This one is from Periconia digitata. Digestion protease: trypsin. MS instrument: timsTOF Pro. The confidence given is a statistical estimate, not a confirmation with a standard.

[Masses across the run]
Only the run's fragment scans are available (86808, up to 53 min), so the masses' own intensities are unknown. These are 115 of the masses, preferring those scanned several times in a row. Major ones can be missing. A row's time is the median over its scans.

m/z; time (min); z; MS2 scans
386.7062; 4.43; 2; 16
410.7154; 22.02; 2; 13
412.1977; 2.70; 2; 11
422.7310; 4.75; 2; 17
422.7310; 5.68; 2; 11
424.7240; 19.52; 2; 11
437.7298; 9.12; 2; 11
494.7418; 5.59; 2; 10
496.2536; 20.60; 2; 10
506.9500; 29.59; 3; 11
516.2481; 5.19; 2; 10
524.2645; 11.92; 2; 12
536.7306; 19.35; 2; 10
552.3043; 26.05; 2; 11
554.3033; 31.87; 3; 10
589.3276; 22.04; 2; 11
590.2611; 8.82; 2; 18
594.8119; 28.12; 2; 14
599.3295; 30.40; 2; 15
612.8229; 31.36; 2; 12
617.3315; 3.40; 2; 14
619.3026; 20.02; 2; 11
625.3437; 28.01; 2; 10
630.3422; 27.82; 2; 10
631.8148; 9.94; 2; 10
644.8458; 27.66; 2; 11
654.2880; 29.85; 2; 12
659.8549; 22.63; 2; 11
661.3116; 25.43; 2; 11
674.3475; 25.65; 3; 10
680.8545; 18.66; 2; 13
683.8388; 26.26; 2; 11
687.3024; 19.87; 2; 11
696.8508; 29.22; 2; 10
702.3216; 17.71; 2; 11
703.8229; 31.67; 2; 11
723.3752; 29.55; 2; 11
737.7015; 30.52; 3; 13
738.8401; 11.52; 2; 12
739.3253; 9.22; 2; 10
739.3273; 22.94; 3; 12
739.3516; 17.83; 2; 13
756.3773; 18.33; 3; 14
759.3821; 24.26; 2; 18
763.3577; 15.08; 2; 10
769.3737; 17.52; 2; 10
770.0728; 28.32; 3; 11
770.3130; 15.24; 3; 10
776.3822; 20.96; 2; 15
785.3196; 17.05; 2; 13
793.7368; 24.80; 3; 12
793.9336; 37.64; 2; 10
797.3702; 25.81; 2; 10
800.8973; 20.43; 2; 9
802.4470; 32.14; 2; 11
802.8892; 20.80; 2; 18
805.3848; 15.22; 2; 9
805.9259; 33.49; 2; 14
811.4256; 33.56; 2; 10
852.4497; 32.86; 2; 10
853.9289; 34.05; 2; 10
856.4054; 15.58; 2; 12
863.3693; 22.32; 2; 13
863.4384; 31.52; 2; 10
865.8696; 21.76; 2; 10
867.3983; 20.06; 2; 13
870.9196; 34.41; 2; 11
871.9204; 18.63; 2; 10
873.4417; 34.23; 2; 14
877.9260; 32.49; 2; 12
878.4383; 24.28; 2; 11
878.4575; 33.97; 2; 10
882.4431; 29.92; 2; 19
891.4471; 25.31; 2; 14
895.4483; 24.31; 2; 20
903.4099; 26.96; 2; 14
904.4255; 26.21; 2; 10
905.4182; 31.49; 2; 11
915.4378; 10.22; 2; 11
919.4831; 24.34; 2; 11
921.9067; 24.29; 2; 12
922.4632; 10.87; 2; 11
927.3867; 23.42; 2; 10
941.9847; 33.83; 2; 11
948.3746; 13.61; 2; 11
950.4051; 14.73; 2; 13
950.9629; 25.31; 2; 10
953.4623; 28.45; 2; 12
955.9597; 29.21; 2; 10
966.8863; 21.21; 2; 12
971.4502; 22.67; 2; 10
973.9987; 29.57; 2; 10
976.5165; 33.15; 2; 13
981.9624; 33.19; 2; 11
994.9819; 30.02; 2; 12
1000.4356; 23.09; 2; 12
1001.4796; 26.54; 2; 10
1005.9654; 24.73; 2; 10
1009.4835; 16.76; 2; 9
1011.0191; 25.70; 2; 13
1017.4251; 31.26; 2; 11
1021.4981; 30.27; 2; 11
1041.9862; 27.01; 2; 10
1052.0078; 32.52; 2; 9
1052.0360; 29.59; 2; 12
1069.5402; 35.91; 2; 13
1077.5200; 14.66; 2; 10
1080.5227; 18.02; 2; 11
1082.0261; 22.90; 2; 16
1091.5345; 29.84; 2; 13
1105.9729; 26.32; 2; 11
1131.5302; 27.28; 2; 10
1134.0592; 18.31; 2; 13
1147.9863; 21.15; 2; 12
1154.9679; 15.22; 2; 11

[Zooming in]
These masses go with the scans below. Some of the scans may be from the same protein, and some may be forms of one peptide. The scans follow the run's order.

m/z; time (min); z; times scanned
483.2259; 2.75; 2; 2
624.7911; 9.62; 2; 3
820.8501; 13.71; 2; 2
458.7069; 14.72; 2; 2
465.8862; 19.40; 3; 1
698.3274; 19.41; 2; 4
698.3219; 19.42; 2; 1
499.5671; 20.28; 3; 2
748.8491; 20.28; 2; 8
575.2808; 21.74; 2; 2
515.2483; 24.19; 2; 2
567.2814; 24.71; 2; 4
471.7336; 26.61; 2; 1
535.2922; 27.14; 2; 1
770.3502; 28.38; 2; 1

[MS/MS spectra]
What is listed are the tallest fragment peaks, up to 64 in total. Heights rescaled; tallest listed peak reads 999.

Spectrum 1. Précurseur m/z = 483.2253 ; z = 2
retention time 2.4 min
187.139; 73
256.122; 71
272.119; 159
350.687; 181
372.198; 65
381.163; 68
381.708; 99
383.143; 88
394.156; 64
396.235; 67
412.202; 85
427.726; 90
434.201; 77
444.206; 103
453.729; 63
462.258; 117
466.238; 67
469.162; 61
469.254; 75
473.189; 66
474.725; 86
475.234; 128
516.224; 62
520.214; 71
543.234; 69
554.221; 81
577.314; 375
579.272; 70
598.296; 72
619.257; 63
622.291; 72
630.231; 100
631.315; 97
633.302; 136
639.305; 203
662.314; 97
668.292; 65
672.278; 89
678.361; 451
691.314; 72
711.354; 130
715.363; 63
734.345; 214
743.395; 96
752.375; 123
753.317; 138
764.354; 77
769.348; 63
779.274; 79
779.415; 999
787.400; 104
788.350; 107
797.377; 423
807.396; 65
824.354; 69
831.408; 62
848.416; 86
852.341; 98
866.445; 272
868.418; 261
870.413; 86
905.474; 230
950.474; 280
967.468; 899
Interpretation: no peptide assigned

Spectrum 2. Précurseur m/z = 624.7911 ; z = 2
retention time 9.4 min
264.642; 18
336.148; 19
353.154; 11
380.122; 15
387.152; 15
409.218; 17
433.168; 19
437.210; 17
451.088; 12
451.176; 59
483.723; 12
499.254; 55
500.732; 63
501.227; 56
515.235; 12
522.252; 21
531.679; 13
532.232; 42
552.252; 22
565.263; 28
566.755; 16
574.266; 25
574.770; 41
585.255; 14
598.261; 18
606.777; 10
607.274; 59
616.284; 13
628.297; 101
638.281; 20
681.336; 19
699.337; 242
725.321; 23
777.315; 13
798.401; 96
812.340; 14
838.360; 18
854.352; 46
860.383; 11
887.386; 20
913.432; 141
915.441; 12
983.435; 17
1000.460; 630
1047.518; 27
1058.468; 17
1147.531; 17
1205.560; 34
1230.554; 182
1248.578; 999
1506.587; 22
Interpretation: TFSDVAEHNTK (prob. 99%)
Protein: Cytochrome b5 heme-binding domain-containing protein (PDIGIT_LOCUS4749, A0A9W4XT00)
Peaks accounted for: 499.254 (y4), 628.297 (y5), 699.337 (y6), 798.401 (y7), 913.432 (y8), 1000.460 (y9), 500.732 (y9 2+), 1147.531 (y10), 574.266 (y10 2+), 336.148 (b3), 451.176 (b4), 887.386 (b8), 681.336 (y6-H2O), 983.435 (y9-NH3), 565.263 (y10-H2O 2+), 433.168 (b4-H2O), 532.232 (b5-H2O), 616.284 (precursor-NH3 2+), 1248.578 (precursor), 353.154 (internal-HNT), 437.210 (internal-VAEH)

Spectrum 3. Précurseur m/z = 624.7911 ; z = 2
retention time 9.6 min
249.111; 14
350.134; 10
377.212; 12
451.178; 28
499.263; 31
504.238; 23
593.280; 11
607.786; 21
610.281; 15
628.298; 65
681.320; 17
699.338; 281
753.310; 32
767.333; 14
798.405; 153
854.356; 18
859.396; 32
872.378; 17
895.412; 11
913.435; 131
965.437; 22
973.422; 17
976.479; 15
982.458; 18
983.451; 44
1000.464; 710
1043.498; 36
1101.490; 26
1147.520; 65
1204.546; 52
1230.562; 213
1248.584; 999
Same precursor as scan 2 and at about the same time. The peaks in common include that scan's b4, y4, y5, y6, y7, y8, y9 and y10.
Interpretation: TFSDVAEHNTK (prob. 99%)
Protein: Cytochrome b5 heme-binding domain-containing protein (PDIGIT_LOCUS4749, A0A9W4XT00)
Peaks accounted for: 499.263 (y4), 628.298 (y5), 699.338 (y6), 798.405 (y7), 913.435 (y8), 1000.464 (y9), 1147.520 (y10), 451.178 (b4), 610.281 (y5-H2O), 681.320 (y6-H2O), 895.412 (y8-H2O), 982.458 (y9-H2O), 983.451 (y9-NH3), 1248.584 (precursor), 350.134 (internal-FSD)

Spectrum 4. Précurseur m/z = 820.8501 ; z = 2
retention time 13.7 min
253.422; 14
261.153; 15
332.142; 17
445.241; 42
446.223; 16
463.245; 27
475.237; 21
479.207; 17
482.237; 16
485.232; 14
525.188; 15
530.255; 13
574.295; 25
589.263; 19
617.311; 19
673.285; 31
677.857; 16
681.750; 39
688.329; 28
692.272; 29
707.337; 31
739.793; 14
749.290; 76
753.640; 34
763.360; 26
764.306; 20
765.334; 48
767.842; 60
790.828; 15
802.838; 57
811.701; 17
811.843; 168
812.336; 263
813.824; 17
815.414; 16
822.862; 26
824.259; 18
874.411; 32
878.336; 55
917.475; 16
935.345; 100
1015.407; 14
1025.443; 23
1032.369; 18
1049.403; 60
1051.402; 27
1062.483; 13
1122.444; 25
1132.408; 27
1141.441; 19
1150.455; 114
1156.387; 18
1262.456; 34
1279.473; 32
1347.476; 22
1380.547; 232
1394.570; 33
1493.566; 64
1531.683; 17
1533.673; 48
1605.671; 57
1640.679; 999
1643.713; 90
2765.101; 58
Interpretation: LFTETNGEC[+57.0215]NDNAR (prob. 99%)
Protein: Peroxidase (PDIGIT_LOCUS11590, A0A9W4UPK3)
Peaks accounted for: 589.263 (y5), 749.290 (y6), 878.336 (y7), 935.345 (y8), 1049.403 (y9), 1150.455 (y10), 1279.473 (y11), 1380.547 (y12), 764.306 (y13 2+), 261.153 (b2), 763.360 (b7), 1032.369 (y9-NH3), 1262.456 (y11-NH3), 574.295 (b5-H2O), 688.329 (b6-H2O), 874.411 (b8-H2O), 811.843 (precursor-H2O 2+), 812.336 (precursor-NH3 2+), 1640.679 (precursor), 332.142 (internal-TET), 479.207 (internal-FTET)

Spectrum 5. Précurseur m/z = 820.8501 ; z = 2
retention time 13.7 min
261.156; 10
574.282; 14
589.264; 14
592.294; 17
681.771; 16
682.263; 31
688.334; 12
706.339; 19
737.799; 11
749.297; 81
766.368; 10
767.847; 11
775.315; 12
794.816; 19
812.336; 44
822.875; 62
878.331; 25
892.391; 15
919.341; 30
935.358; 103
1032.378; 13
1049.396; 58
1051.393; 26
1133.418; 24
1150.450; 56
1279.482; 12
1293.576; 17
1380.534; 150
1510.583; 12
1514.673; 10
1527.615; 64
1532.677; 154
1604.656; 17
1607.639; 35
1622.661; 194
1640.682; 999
The same precursor as scan 4 and at about the same time. The peaks in common include that scan's y5, y6, y7, y8, y9, y10, y11 and y12.
Interpretation: LFTETNGEC[+57.0215]NDNAR (prob. 99%)
Protein: Peroxidase (PDIGIT_LOCUS11590, A0A9W4UPK3)
Peaks accounted for: 589.264 (y5), 749.297 (y6), 878.331 (y7), 935.358 (y8), 1049.396 (y9), 1150.450 (y10), 1279.482 (y11), 1380.534 (y12), 1527.615 (y13), 261.156 (b2), 592.294 (b5), 706.339 (b6), 892.391 (b8), 1032.378 (y9-NH3), 1133.418 (y10-NH3), 681.771 (y12-H2O 2+), 682.263 (y12-NH3 2+), 1510.583 (y13-NH3), 574.282 (b5-H2O), 688.334 (b6-H2O), 812.336 (precursor-NH3 2+), 1640.682 (precursor)

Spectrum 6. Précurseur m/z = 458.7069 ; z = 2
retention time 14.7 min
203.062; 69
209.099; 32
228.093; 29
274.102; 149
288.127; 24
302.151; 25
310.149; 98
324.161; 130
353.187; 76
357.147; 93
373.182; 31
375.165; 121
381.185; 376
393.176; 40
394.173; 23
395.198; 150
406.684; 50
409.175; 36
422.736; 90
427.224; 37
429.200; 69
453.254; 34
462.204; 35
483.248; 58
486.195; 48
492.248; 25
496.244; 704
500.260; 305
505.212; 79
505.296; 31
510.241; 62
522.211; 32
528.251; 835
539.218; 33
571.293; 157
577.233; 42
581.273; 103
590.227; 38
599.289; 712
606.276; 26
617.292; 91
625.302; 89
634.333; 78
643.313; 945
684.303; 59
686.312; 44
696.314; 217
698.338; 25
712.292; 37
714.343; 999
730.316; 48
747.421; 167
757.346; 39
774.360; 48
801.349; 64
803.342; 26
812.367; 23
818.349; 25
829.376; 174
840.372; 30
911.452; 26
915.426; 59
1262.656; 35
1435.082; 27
Interpretation: SDAFTAHAP (prob. 99%)
Protein: Cyanide hydratase (PDIGIT_LOCUS6106, A0A9W4UBP4)
Peaks accounted for: 324.161 (y3), 395.198 (y4), 496.244 (y5), 643.313 (y6), 714.343 (y7), 829.376 (y8), 203.062 (b2), 274.102 (b3), 522.211 (b5), 730.316 (b7), 801.349 (b8), 625.302 (y6-H2O), 712.292 (b7-H2O), 209.099 (internal-AH), 310.149 (internal-TAH), 381.185 (internal-TAHA)

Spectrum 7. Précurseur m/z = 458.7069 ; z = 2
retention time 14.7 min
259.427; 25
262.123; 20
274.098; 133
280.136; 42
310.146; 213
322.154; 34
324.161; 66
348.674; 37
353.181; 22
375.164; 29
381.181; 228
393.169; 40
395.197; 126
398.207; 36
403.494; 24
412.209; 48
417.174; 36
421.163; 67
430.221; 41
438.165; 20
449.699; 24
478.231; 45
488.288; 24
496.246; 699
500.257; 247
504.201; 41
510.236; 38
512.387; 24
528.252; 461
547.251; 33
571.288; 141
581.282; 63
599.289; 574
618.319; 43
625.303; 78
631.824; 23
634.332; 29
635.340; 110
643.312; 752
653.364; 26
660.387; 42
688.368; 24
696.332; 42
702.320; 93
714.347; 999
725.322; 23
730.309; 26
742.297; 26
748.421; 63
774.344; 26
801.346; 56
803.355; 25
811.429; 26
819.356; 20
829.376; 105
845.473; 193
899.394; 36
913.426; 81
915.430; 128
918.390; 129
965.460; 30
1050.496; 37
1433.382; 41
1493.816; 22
Same precursor as scan 6 and at about the same time. Shared peaks include that scan's b7, b8, y3, y4, y5, y6, y7 and y8.
Interpretation: SDAFTAHAP (prob. 99%)
Protein: Cyanide hydratase (PDIGIT_LOCUS6106, A0A9W4UBP4)
Peaks accounted for: 324.161 (y3), 395.197 (y4), 496.246 (y5), 643.312 (y6), 322.154 (y6 2+), 714.347 (y7), 829.376 (y8), 274.098 (b3), 421.163 (b4), 730.309 (b7), 801.346 (b8), 478.231 (y5-H2O), 625.303 (y6-H2O), 696.332 (y7-H2O), 348.674 (y7-H2O 2+), 504.201 (b5-H2O), 393.169 (a4), 449.699 (precursor-H2O 2+), 280.136 (internal-AHA), 310.146 (internal-TAH), 381.181 (internal-TAHA)

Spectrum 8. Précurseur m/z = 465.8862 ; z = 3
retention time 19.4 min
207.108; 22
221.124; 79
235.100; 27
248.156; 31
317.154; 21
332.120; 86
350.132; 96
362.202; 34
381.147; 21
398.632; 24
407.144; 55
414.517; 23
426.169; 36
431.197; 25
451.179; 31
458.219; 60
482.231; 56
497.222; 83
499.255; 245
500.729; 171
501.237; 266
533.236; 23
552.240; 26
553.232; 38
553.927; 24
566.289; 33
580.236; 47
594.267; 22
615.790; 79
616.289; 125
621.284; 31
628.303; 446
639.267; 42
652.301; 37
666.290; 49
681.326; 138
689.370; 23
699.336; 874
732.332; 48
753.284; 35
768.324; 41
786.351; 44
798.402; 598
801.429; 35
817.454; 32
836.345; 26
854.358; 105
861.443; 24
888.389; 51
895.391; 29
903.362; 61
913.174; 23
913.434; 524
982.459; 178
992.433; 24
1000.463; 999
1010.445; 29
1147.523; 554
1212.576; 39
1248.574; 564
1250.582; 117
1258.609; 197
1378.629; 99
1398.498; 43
Relative to scan 2, the neutral mass is about 147.07 Da heavier. The peaks in common include scan 2's y4, y5, y6, y7, y8, y9, y9 2+ and y10.
Interpretation: FTFSDVAEHNTK (prob. 99%)
Protein: Cytochrome b5 heme-binding domain-containing protein (PDIGIT_LOCUS4749, A0A9W4XT00)
Peaks accounted for: 248.156 (y2), 362.202 (y3), 499.255 (y4), 628.303 (y5), 699.336 (y6), 798.402 (y7), 913.434 (y8), 1000.463 (y9), 500.729 (y9 2+), 1147.523 (y10), 1248.574 (y11), 482.231 (y4-NH3), 681.326 (y6-H2O), 982.459 (y9-H2O), 615.790 (y11-H2O 2+), 616.289 (y11-NH3 2+), 580.236 (b5-H2O), 221.124 (a2), 332.120 (internal-FSD-H2O), 350.132 (internal-FSD), 381.147 (internal-EHN), 451.179 (internal-TFSD)

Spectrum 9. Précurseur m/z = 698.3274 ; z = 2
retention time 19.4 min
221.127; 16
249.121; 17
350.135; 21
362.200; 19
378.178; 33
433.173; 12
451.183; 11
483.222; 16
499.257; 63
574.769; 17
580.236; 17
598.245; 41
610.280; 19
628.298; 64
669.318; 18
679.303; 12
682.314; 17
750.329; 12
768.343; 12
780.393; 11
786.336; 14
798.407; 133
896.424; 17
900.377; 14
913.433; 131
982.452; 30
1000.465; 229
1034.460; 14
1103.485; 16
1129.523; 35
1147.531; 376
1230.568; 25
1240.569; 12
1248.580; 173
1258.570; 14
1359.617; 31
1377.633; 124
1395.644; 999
Same neutral mass as scan 8, in a different charge state and at about the same time. Shared peaks include scan 8's y3, y4, y5, y7, y8, y9, y10 and y11.
Interpretation: FTFSDVAEHNTK (prob. 99%)
Protein: Cytochrome b5 heme-binding domain-containing protein (PDIGIT_LOCUS4749, A0A9W4XT00)
Peaks accounted for: 362.200 (y3), 499.257 (y4), 628.298 (y5), 798.407 (y7), 913.433 (y8), 1000.465 (y9), 1147.531 (y10), 1248.580 (y11), 249.121 (b2), 483.222 (b4), 598.245 (b5), 768.343 (b7), 1034.460 (b9), 610.280 (y5-H2O), 682.314 (y6-NH3), 780.393 (y7-H2O), 896.424 (y8-NH3), 982.452 (y9-H2O), 1129.523 (y10-H2O), 1230.568 (y11-H2O), 378.178 (b3-H2O), 580.236 (b5-H2O), 679.303 (b6-H2O), 750.329 (b7-H2O), 221.127 (a2), 1395.644 (precursor), 350.135 (internal-FSD), 451.183 (internal-TFSD)

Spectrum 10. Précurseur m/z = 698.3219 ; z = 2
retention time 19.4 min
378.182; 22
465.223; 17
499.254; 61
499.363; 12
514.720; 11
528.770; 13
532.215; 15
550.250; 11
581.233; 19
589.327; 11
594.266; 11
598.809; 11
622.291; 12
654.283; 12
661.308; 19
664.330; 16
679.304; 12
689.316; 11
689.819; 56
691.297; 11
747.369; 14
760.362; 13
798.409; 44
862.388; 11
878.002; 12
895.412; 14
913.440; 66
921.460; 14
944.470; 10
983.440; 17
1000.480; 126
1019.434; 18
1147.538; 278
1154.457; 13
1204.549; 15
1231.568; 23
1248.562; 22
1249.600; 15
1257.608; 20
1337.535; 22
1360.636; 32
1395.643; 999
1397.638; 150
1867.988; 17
The same neutral mass as scan 8, in a different charge state and at about the same time. Recurring here: that scan's y4, y7, y8, y9, y10 and y11.
Interpretation: FTFSDVAEHNTK (prob. 99%)
Protein: Cytochrome b5 heme-binding domain-containing protein (PDIGIT_LOCUS4749, A0A9W4XT00)
Peaks accounted for: 499.254 (y4), 798.409 (y7), 913.440 (y8), 1000.480 (y9), 1147.538 (y10), 1248.562 (y11), 895.412 (y8-H2O), 983.440 (y9-NH3), 1231.568 (y11-NH3), 378.182 (b3-H2O), 679.304 (b6-H2O), 689.316 (precursor-H2O 2+), 689.819 (precursor-NH3 2+)

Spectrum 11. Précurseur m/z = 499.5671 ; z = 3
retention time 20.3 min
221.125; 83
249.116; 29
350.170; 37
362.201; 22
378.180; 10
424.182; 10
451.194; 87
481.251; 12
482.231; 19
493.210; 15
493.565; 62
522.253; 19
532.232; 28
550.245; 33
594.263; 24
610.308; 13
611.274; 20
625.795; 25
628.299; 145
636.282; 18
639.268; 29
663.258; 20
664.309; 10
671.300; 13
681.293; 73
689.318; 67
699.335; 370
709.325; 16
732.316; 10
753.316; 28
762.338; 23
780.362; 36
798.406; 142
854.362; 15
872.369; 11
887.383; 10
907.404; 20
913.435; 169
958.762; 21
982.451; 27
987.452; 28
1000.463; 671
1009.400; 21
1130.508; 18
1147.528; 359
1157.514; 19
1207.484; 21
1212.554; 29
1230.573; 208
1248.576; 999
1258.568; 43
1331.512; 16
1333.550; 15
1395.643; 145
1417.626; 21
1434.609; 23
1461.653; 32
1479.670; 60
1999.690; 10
Compared with scan 9, the neutral mass is about 101.04 Da heavier. Shared peaks include that scan's y3, y5, y7, y8, y9, y10 and y11. Shifted by that mass: scan 9's b2 to 350.170 (b3 here).
Interpretation: TFTFSDVAEHNTK (prob. 99%)
Protein: Cytochrome b5 heme-binding domain-containing protein (PDIGIT_LOCUS4749, A0A9W4XT00)
Peaks accounted for: 362.201 (y3), 628.299 (y5), 699.335 (y6), 798.406 (y7), 913.435 (y8), 1000.463 (y9), 1147.528 (y10), 1248.576 (y11), 1395.643 (y12), 350.170 (b3), 481.251 (y4-H2O), 482.231 (y4-NH3), 611.274 (y5-NH3), 982.451 (y9-H2O), 1130.508 (y10-NH3), 1230.573 (y11-H2O), 689.318 (y12-H2O 2+), 1333.550 (b12-NH3), 221.125 (a2), 493.565 (precursor-H2O 3+)

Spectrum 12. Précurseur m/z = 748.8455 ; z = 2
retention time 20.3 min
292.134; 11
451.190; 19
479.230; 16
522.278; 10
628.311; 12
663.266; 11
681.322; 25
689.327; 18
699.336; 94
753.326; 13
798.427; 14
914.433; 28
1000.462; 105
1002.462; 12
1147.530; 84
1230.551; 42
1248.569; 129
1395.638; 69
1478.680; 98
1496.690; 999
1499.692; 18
Same neutral mass as scan 11, at another charge and at about the same time. Shared peaks include scan 11's y6, y9, y10, y11 and y12.
Interpretation: TFTFSDVAEHNTK (prob. 99%)
Protein: Cytochrome b5 heme-binding domain-containing protein (PDIGIT_LOCUS4749, A0A9W4XT00)
Peaks accounted for: 699.336 (y6), 1000.462 (y9), 1147.530 (y10), 1248.569 (y11), 1395.638 (y12), 681.322 (y6-H2O), 1230.551 (y11-H2O), 689.327 (y12-H2O 2+), 479.230 (b4-H2O), 1496.690 (precursor)

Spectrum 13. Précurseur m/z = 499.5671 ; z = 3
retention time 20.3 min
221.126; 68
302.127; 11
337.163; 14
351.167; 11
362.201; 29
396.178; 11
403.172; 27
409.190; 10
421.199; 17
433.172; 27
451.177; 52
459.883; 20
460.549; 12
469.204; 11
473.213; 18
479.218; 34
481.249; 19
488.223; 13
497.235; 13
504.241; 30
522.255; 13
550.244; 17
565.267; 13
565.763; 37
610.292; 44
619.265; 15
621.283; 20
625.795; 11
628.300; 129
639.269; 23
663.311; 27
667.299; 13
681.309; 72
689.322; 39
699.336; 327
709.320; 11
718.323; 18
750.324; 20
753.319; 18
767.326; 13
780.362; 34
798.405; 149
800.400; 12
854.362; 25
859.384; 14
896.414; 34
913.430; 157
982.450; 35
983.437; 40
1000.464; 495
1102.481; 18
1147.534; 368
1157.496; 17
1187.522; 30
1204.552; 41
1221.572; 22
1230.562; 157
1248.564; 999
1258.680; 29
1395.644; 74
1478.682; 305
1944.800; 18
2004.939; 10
The same precursor as scan 11 and at about the same time. Recurring here: that scan's y3, y5, y6, y7, y8, y9, y10 and y12.
Interpretation: TFTFSDVAEHNTK (prob. 99%)
Protein: Cytochrome b5 heme-binding domain-containing protein (PDIGIT_LOCUS4749, A0A9W4XT00)
Peaks accounted for: 362.201 (y3), 628.300 (y5), 699.336 (y6), 798.405 (y7), 913.430 (y8), 1000.464 (y9), 1147.534 (y10), 1395.644 (y12), 497.235 (b4), 481.249 (y4-H2O), 610.292 (y5-H2O), 982.450 (y9-H2O), 983.437 (y9-NH3), 565.267 (y10-H2O 2+), 1230.562 (y11-H2O), 689.322 (y12-H2O 2+), 221.126 (a2), 451.177 (internal-TFSD)

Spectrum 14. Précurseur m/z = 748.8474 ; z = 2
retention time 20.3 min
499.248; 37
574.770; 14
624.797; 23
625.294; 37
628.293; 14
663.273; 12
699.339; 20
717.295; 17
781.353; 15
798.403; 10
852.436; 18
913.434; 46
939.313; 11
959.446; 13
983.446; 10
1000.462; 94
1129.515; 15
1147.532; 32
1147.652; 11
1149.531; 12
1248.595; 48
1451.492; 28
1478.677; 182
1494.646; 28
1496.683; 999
The same neutral mass as scan 11, at another charge and at about the same time. Recurring here: that scan's y5, y6, y7, y8, y9, y10 and y11.
Interpretation: TFTFSDVAEHNTK (prob. 99%)
Protein: Cytochrome b5 heme-binding domain-containing protein (PDIGIT_LOCUS4749, A0A9W4XT00)
Peaks accounted for: 628.293 (y5), 699.339 (y6), 798.403 (y7), 913.434 (y8), 1000.462 (y9), 1147.532 (y10), 1248.595 (y11), 624.797 (y11 2+), 983.446 (y9-NH3), 1129.515 (y10-H2O)

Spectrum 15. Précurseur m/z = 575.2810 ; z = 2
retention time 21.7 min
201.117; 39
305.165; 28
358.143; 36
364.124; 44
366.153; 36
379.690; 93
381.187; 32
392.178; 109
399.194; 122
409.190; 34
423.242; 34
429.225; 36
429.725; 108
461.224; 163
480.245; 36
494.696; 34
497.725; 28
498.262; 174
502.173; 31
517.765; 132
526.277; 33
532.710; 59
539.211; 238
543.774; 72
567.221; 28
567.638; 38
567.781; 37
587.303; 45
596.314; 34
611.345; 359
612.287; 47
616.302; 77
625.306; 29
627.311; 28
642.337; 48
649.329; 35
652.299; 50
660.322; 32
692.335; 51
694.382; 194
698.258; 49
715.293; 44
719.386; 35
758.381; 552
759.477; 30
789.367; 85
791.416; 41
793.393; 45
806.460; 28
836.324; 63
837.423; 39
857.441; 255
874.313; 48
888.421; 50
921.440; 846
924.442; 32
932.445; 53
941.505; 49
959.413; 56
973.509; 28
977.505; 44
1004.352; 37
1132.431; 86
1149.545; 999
Interpretation: DLYM[+15.9949]IVHDK (prob. 99%)
Protein: Cytochrome b5 heme-binding domain-containing protein (PDIGIT_LOCUS4749, A0A9W4XT00)
Peaks accounted for: 399.194 (y3), 498.262 (y4), 611.345 (y5), 758.381 (y6), 379.690 (y6 2+), 921.440 (y7), 461.224 (y7 2+), 517.765 (y8 2+), 392.178 (b3), 539.211 (b4), 652.299 (b5), 888.421 (b7), 381.187 (y3-H2O), 694.382 (y6-CH4SO), 857.441 (y7-CH4SO), 429.225 (y7-CH4SO 2+), 1149.545 (precursor)

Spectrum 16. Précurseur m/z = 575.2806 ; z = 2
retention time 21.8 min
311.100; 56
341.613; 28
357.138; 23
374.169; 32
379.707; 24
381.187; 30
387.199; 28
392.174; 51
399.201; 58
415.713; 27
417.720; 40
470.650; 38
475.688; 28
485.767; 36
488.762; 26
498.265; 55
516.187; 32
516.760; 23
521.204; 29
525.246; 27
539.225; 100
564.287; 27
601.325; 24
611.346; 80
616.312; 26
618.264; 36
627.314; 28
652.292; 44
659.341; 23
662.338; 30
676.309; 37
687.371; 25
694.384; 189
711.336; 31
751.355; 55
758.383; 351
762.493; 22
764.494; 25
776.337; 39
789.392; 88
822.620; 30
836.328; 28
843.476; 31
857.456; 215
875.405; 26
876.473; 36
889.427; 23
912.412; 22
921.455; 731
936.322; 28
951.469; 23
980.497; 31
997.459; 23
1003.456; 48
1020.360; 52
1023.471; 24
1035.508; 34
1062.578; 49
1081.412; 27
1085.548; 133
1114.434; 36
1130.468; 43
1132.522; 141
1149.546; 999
Same precursor as scan 15 and at about the same time. The peaks in common include scan 15's b3, b5, y3, y4, y5, y6 and y7.
Interpretation: DLYM[+15.9949]IVHDK (prob. 99%)
Protein: Cytochrome b5 heme-binding domain-containing protein (PDIGIT_LOCUS4749, A0A9W4XT00)
Peaks accounted for: 399.201 (y3), 498.265 (y4), 611.346 (y5), 758.383 (y6), 921.455 (y7), 392.174 (b3), 539.225 (b4), 652.292 (b5), 751.355 (b6), 1003.456 (b8), 381.187 (y3-H2O), 694.384 (y6-CH4SO), 374.169 (b3-H2O), 521.204 (b4-H2O), 687.371 (b6-CH4SO)

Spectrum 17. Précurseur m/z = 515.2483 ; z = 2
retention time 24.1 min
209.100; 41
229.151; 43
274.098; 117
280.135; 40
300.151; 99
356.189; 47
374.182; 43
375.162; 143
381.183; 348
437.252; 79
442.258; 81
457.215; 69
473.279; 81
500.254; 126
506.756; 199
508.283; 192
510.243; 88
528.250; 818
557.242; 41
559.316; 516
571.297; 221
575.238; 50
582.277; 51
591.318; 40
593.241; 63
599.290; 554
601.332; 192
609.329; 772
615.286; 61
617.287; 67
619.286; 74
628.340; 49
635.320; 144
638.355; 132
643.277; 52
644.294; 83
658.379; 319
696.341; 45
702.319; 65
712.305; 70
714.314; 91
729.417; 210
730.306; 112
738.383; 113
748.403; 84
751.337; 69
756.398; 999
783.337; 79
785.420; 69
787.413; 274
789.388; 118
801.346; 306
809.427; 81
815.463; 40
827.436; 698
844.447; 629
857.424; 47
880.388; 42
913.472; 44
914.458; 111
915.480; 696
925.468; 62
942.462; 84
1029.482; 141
Compared with scan 6, the neutral mass is about 113.08 Da heavier. The peaks in common include scan 6's b3, b7 and b8. Shifted by that mass: scan 6's y3 to 437.252 (y4 here), y4 to 508.283 (y5 here), y5 to 609.329 (y6 here), y6 to 756.398 (y7 here), y7 to 827.436 (y8 here).
Interpretation: SDAFTAHAPL (prob. 99%)
Protein: Cyanide hydratase (PDIGIT_LOCUS6106, A0A9W4UBP4)
Peaks accounted for: 229.151 (y2), 437.252 (y4), 508.283 (y5), 609.329 (y6), 756.398 (y7), 827.436 (y8), 942.462 (y9), 274.098 (b3), 593.241 (b6), 730.306 (b7), 801.346 (b8), 591.318 (y6-H2O), 738.383 (y7-H2O), 809.427 (y8-H2O), 575.238 (b6-H2O), 712.305 (b7-H2O), 783.337 (b8-H2O), 880.388 (b9-H2O), 702.319 (a7), 381.183 (internal-TAHA), 457.215 (internal-FTAH)
Probably mixed in: IADAVAELAR (2+), giving 300.151 (b3), 559.316 (y5), 658.379 (y6), 729.417 (y7), 844.447 (y8), 915.480 (y9)

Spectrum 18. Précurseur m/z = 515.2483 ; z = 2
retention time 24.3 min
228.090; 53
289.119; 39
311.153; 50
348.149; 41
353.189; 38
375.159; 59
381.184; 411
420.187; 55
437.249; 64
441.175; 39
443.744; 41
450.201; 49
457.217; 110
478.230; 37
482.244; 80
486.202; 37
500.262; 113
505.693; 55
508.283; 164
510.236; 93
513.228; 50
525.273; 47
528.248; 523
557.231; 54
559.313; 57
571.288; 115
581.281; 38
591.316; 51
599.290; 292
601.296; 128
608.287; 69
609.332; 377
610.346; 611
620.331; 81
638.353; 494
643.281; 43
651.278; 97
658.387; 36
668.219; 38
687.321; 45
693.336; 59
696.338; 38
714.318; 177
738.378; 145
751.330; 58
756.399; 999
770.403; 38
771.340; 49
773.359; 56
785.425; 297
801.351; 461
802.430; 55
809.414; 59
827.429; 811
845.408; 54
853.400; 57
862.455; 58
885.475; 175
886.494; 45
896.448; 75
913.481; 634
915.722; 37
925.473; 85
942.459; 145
Same precursor as scan 17 and at about the same time. Shared peaks include that scan's b8, y4, y5, y6, y7, y8 and y9.
Interpretation: SDAFTAHAPL (prob. 99%)
Protein: Cyanide hydratase (PDIGIT_LOCUS6106, A0A9W4UBP4)
Peaks accounted for: 437.249 (y4), 508.283 (y5), 609.332 (y6), 756.399 (y7), 827.429 (y8), 942.459 (y9), 801.351 (b8), 591.316 (y6-H2O), 738.378 (y7-H2O), 809.414 (y8-H2O), 381.184 (internal-TAHA), 457.217 (internal-FTAH)

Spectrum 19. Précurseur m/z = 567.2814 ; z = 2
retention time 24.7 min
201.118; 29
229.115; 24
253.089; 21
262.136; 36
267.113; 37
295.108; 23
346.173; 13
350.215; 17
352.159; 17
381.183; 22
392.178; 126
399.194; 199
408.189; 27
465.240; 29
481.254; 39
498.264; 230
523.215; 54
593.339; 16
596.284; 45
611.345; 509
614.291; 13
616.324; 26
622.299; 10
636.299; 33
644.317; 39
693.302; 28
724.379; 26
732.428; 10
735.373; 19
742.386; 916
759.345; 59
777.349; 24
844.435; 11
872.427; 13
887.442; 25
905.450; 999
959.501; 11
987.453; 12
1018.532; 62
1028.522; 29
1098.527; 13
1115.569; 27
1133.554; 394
Against scan 16, this peptide measures about 16.00 Da lighter. Shared peaks include that scan's b3, y3, y4 and y5. Moved by the same mass: that scan's b4 to 523.215, b5 to 636.299, b6 to 735.373, b8 to 987.453, y6 to 742.386.
Interpretation: DLYMIVHDK (prob. 99%)
Protein: Cytochrome b5 heme-binding domain-containing protein (PDIGIT_LOCUS4749, A0A9W4XT00)
Peaks accounted for: 262.136 (y2), 399.194 (y3), 498.264 (y4), 611.345 (y5), 742.386 (y6), 905.450 (y7), 1018.532 (y8), 229.115 (b2), 392.178 (b3), 523.215 (b4), 636.299 (b5), 735.373 (b6), 872.427 (b7), 987.453 (b8), 381.183 (y3-H2O), 593.339 (y5-H2O), 724.379 (y6-H2O), 887.442 (y7-H2O), 201.118 (a2), 844.435 (a7), 1133.554 (precursor), 253.089 (internal-HD), 267.113 (internal-YM-CO), 295.108 (internal-YM), 350.215 (internal-IVH), 352.159 (internal-VHD), 408.189 (internal-LYM), 465.240 (internal-IVHD), 481.254 (internal-MIVH)

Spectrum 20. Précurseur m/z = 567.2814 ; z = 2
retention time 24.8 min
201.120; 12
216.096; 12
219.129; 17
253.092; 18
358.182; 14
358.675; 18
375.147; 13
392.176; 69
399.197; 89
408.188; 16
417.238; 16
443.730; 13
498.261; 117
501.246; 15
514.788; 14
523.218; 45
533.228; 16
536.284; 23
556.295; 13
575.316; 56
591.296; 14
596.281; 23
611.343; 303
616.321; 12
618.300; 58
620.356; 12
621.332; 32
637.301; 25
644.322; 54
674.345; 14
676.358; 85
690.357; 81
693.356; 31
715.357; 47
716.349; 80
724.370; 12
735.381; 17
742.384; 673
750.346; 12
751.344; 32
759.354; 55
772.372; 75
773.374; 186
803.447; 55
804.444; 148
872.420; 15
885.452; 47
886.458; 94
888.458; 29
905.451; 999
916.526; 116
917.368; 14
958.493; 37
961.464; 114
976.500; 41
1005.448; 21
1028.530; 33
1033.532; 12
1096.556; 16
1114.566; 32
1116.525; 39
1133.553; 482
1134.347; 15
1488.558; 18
The same precursor as scan 19 and at about the same time. Recurring here: scan 19's b4, b6, b7, y3, y4, y5, y6 and y7.
Interpretation: DLYMIVHDK (prob. 99%)
Protein: Cytochrome b5 heme-binding domain-containing protein (PDIGIT_LOCUS4749, A0A9W4XT00)
Peaks accounted for: 399.197 (y3), 498.261 (y4), 611.343 (y5), 742.384 (y6), 905.451 (y7), 392.176 (b3), 523.218 (b4), 735.381 (b6), 872.420 (b7), 724.370 (y6-H2O), 501.246 (y8-NH3 2+), 618.300 (b5-H2O), 201.120 (a2), 1133.553 (precursor), 253.092 (internal-HD), 408.188 (internal-LYM)

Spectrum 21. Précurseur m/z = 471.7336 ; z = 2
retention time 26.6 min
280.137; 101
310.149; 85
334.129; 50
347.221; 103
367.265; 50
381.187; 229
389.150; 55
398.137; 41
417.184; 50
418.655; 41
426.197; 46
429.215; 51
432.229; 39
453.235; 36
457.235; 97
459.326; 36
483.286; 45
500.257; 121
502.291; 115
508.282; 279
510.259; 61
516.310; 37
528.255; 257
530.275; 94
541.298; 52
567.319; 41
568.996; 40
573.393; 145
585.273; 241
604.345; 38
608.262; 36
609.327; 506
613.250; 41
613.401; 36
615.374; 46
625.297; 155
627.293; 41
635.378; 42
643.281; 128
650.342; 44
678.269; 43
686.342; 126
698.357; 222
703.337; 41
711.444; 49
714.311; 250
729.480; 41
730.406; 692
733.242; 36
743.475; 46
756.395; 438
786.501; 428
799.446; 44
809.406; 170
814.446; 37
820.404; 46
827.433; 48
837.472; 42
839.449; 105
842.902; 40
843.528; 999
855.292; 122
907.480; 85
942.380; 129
Against scan 17, the neutral mass is about 87.03 Da lighter. Shared peaks include scan 17's y5, y6, y7 and y8. Shifted by that mass: scan 17's b7 to 643.281 (b6 here), b8 to 714.311 (b7 here).
Interpretation: DAFTAHAPL (prob. 99%)
Protein: Cyanide hydratase (PDIGIT_LOCUS6106, A0A9W4UBP4)
Peaks accounted for: 508.282 (y5), 609.327 (y6), 756.395 (y7), 827.433 (y8), 643.281 (b6), 714.311 (b7), 280.137 (internal-AHA), 310.149 (internal-TAH)

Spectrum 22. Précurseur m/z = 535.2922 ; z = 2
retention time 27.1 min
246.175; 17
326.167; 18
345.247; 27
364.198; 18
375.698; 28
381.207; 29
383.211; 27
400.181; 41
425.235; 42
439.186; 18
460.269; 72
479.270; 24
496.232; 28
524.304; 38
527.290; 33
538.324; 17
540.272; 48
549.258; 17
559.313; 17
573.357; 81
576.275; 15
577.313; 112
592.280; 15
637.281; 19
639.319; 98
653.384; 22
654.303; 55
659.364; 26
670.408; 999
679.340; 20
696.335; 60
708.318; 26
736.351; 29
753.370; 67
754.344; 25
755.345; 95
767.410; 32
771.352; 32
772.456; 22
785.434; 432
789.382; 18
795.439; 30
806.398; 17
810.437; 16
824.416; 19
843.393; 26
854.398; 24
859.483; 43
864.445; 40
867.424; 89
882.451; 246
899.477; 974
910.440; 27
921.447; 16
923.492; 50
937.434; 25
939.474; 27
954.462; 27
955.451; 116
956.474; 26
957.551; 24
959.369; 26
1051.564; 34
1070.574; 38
Interpretation: GLNDPIDVVK (prob. 99%)
Protein: Cyanide hydratase (PDIGIT_LOCUS6106, A0A9W4UBP4)
Peaks accounted for: 345.247 (y3), 460.269 (y4), 573.357 (y5), 670.408 (y6), 785.434 (y7), 899.477 (y8), 400.181 (b4), 824.416 (b8), 653.384 (y6-NH3), 882.451 (y8-NH3), 708.318 (b7-NH3), 806.398 (b8-H2O), 326.167 (internal-DPI), 425.235 (internal-PIDV), 524.304 (internal-PIDVV)

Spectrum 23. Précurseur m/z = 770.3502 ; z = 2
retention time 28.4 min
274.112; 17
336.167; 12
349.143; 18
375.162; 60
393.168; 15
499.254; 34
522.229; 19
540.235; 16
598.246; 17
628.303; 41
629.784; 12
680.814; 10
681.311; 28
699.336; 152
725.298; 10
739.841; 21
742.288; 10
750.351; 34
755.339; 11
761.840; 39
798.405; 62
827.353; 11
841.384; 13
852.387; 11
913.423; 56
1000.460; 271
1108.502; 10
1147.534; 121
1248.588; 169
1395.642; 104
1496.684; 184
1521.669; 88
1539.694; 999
Compared with scan 14, this peptide measures about 43.01 Da heavier. The peaks in common include scan 14's y5, y6, y7, y8, y9, y10 and y11.
Interpretation: [+43.0058]-TFTFSDVAEHNTK (prob. 85%)
Protein: Cytochrome b5 heme-binding domain-containing protein (PDIGIT_LOCUS4749, A0A9W4XT00)
Peaks accounted for: 499.254 (y4), 628.303 (y5), 699.336 (y6), 798.405 (y7), 913.423 (y8), 1000.460 (y9), 1147.534 (y10), 1248.588 (y11), 1395.642 (y12), 393.168 (b3), 540.235 (b4), 742.288 (b6), 841.384 (b7), 274.112 (b2-H2O), 375.162 (b3-H2O), 522.229 (b4-H2O), 761.840 (precursor-NH3 2+), 1539.694 (precursor)

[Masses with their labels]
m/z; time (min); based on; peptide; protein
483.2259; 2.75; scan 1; unlabelled; -
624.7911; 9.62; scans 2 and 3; TFSDVAEHNTK; Cytochrome b5 heme-binding domain-containing protein (A0A9W4XT00)
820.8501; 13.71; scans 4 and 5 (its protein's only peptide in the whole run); LFTETNGEC[+57.0215]NDNAR; Peroxidase (A0A9W4UPK3) (rests on one peptide)
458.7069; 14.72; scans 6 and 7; SDAFTAHAP; Cyanide hydratase (A0A9W4UBP4)
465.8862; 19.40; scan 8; FTFSDVAEHNTK; Cytochrome b5 heme-binding domain-containing protein (A0A9W4XT00)
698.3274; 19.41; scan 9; FTFSDVAEHNTK; Cytochrome b5 heme-binding domain-containing protein (A0A9W4XT00)
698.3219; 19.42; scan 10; FTFSDVAEHNTK; Cytochrome b5 heme-binding domain-containing protein (A0A9W4XT00)
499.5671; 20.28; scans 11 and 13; TFTFSDVAEHNTK; Cytochrome b5 heme-binding domain-containing protein (A0A9W4XT00)
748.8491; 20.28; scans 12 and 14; TFTFSDVAEHNTK; Cytochrome b5 heme-binding domain-containing protein (A0A9W4XT00)
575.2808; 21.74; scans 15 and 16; DLYM[+15.9949]IVHDK; Cytochrome b5 heme-binding domain-containing protein (A0A9W4XT00)
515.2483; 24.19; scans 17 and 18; SDAFTAHAPL; Cyanide hydratase (A0A9W4UBP4)
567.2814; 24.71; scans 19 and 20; DLYMIVHDK; Cytochrome b5 heme-binding domain-containing protein (A0A9W4XT00)
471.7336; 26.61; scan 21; DAFTAHAPL; Cyanide hydratase (A0A9W4UBP4)
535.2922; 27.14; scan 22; GLNDPIDVVK; Cyanide hydratase (A0A9W4UBP4)
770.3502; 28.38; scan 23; [+43.0058]-TFTFSDVAEHNTK; Cytochrome b5 heme-binding domain-containing protein (A0A9W4XT00)

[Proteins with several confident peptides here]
- Scans 2, 3, 8, 9, 10, 11, 12, 13, 14, 15, 16, 19, 20 and 23: 4 peptides of Cytochrome b5 heme-binding domain-containing protein (PDIGIT_LOCUS4749, A0A9W4XT00). These scans cover residues 5-17 and 19-27 of its 130 residues.
- Scans 6, 7, 17, 18, 21 and 22: 4 peptides of Cyanide hydratase (PDIGIT_LOCUS6106, A0A9W4UBP4). These scans cover residues 338-347 and 360-369 of its 369 residues.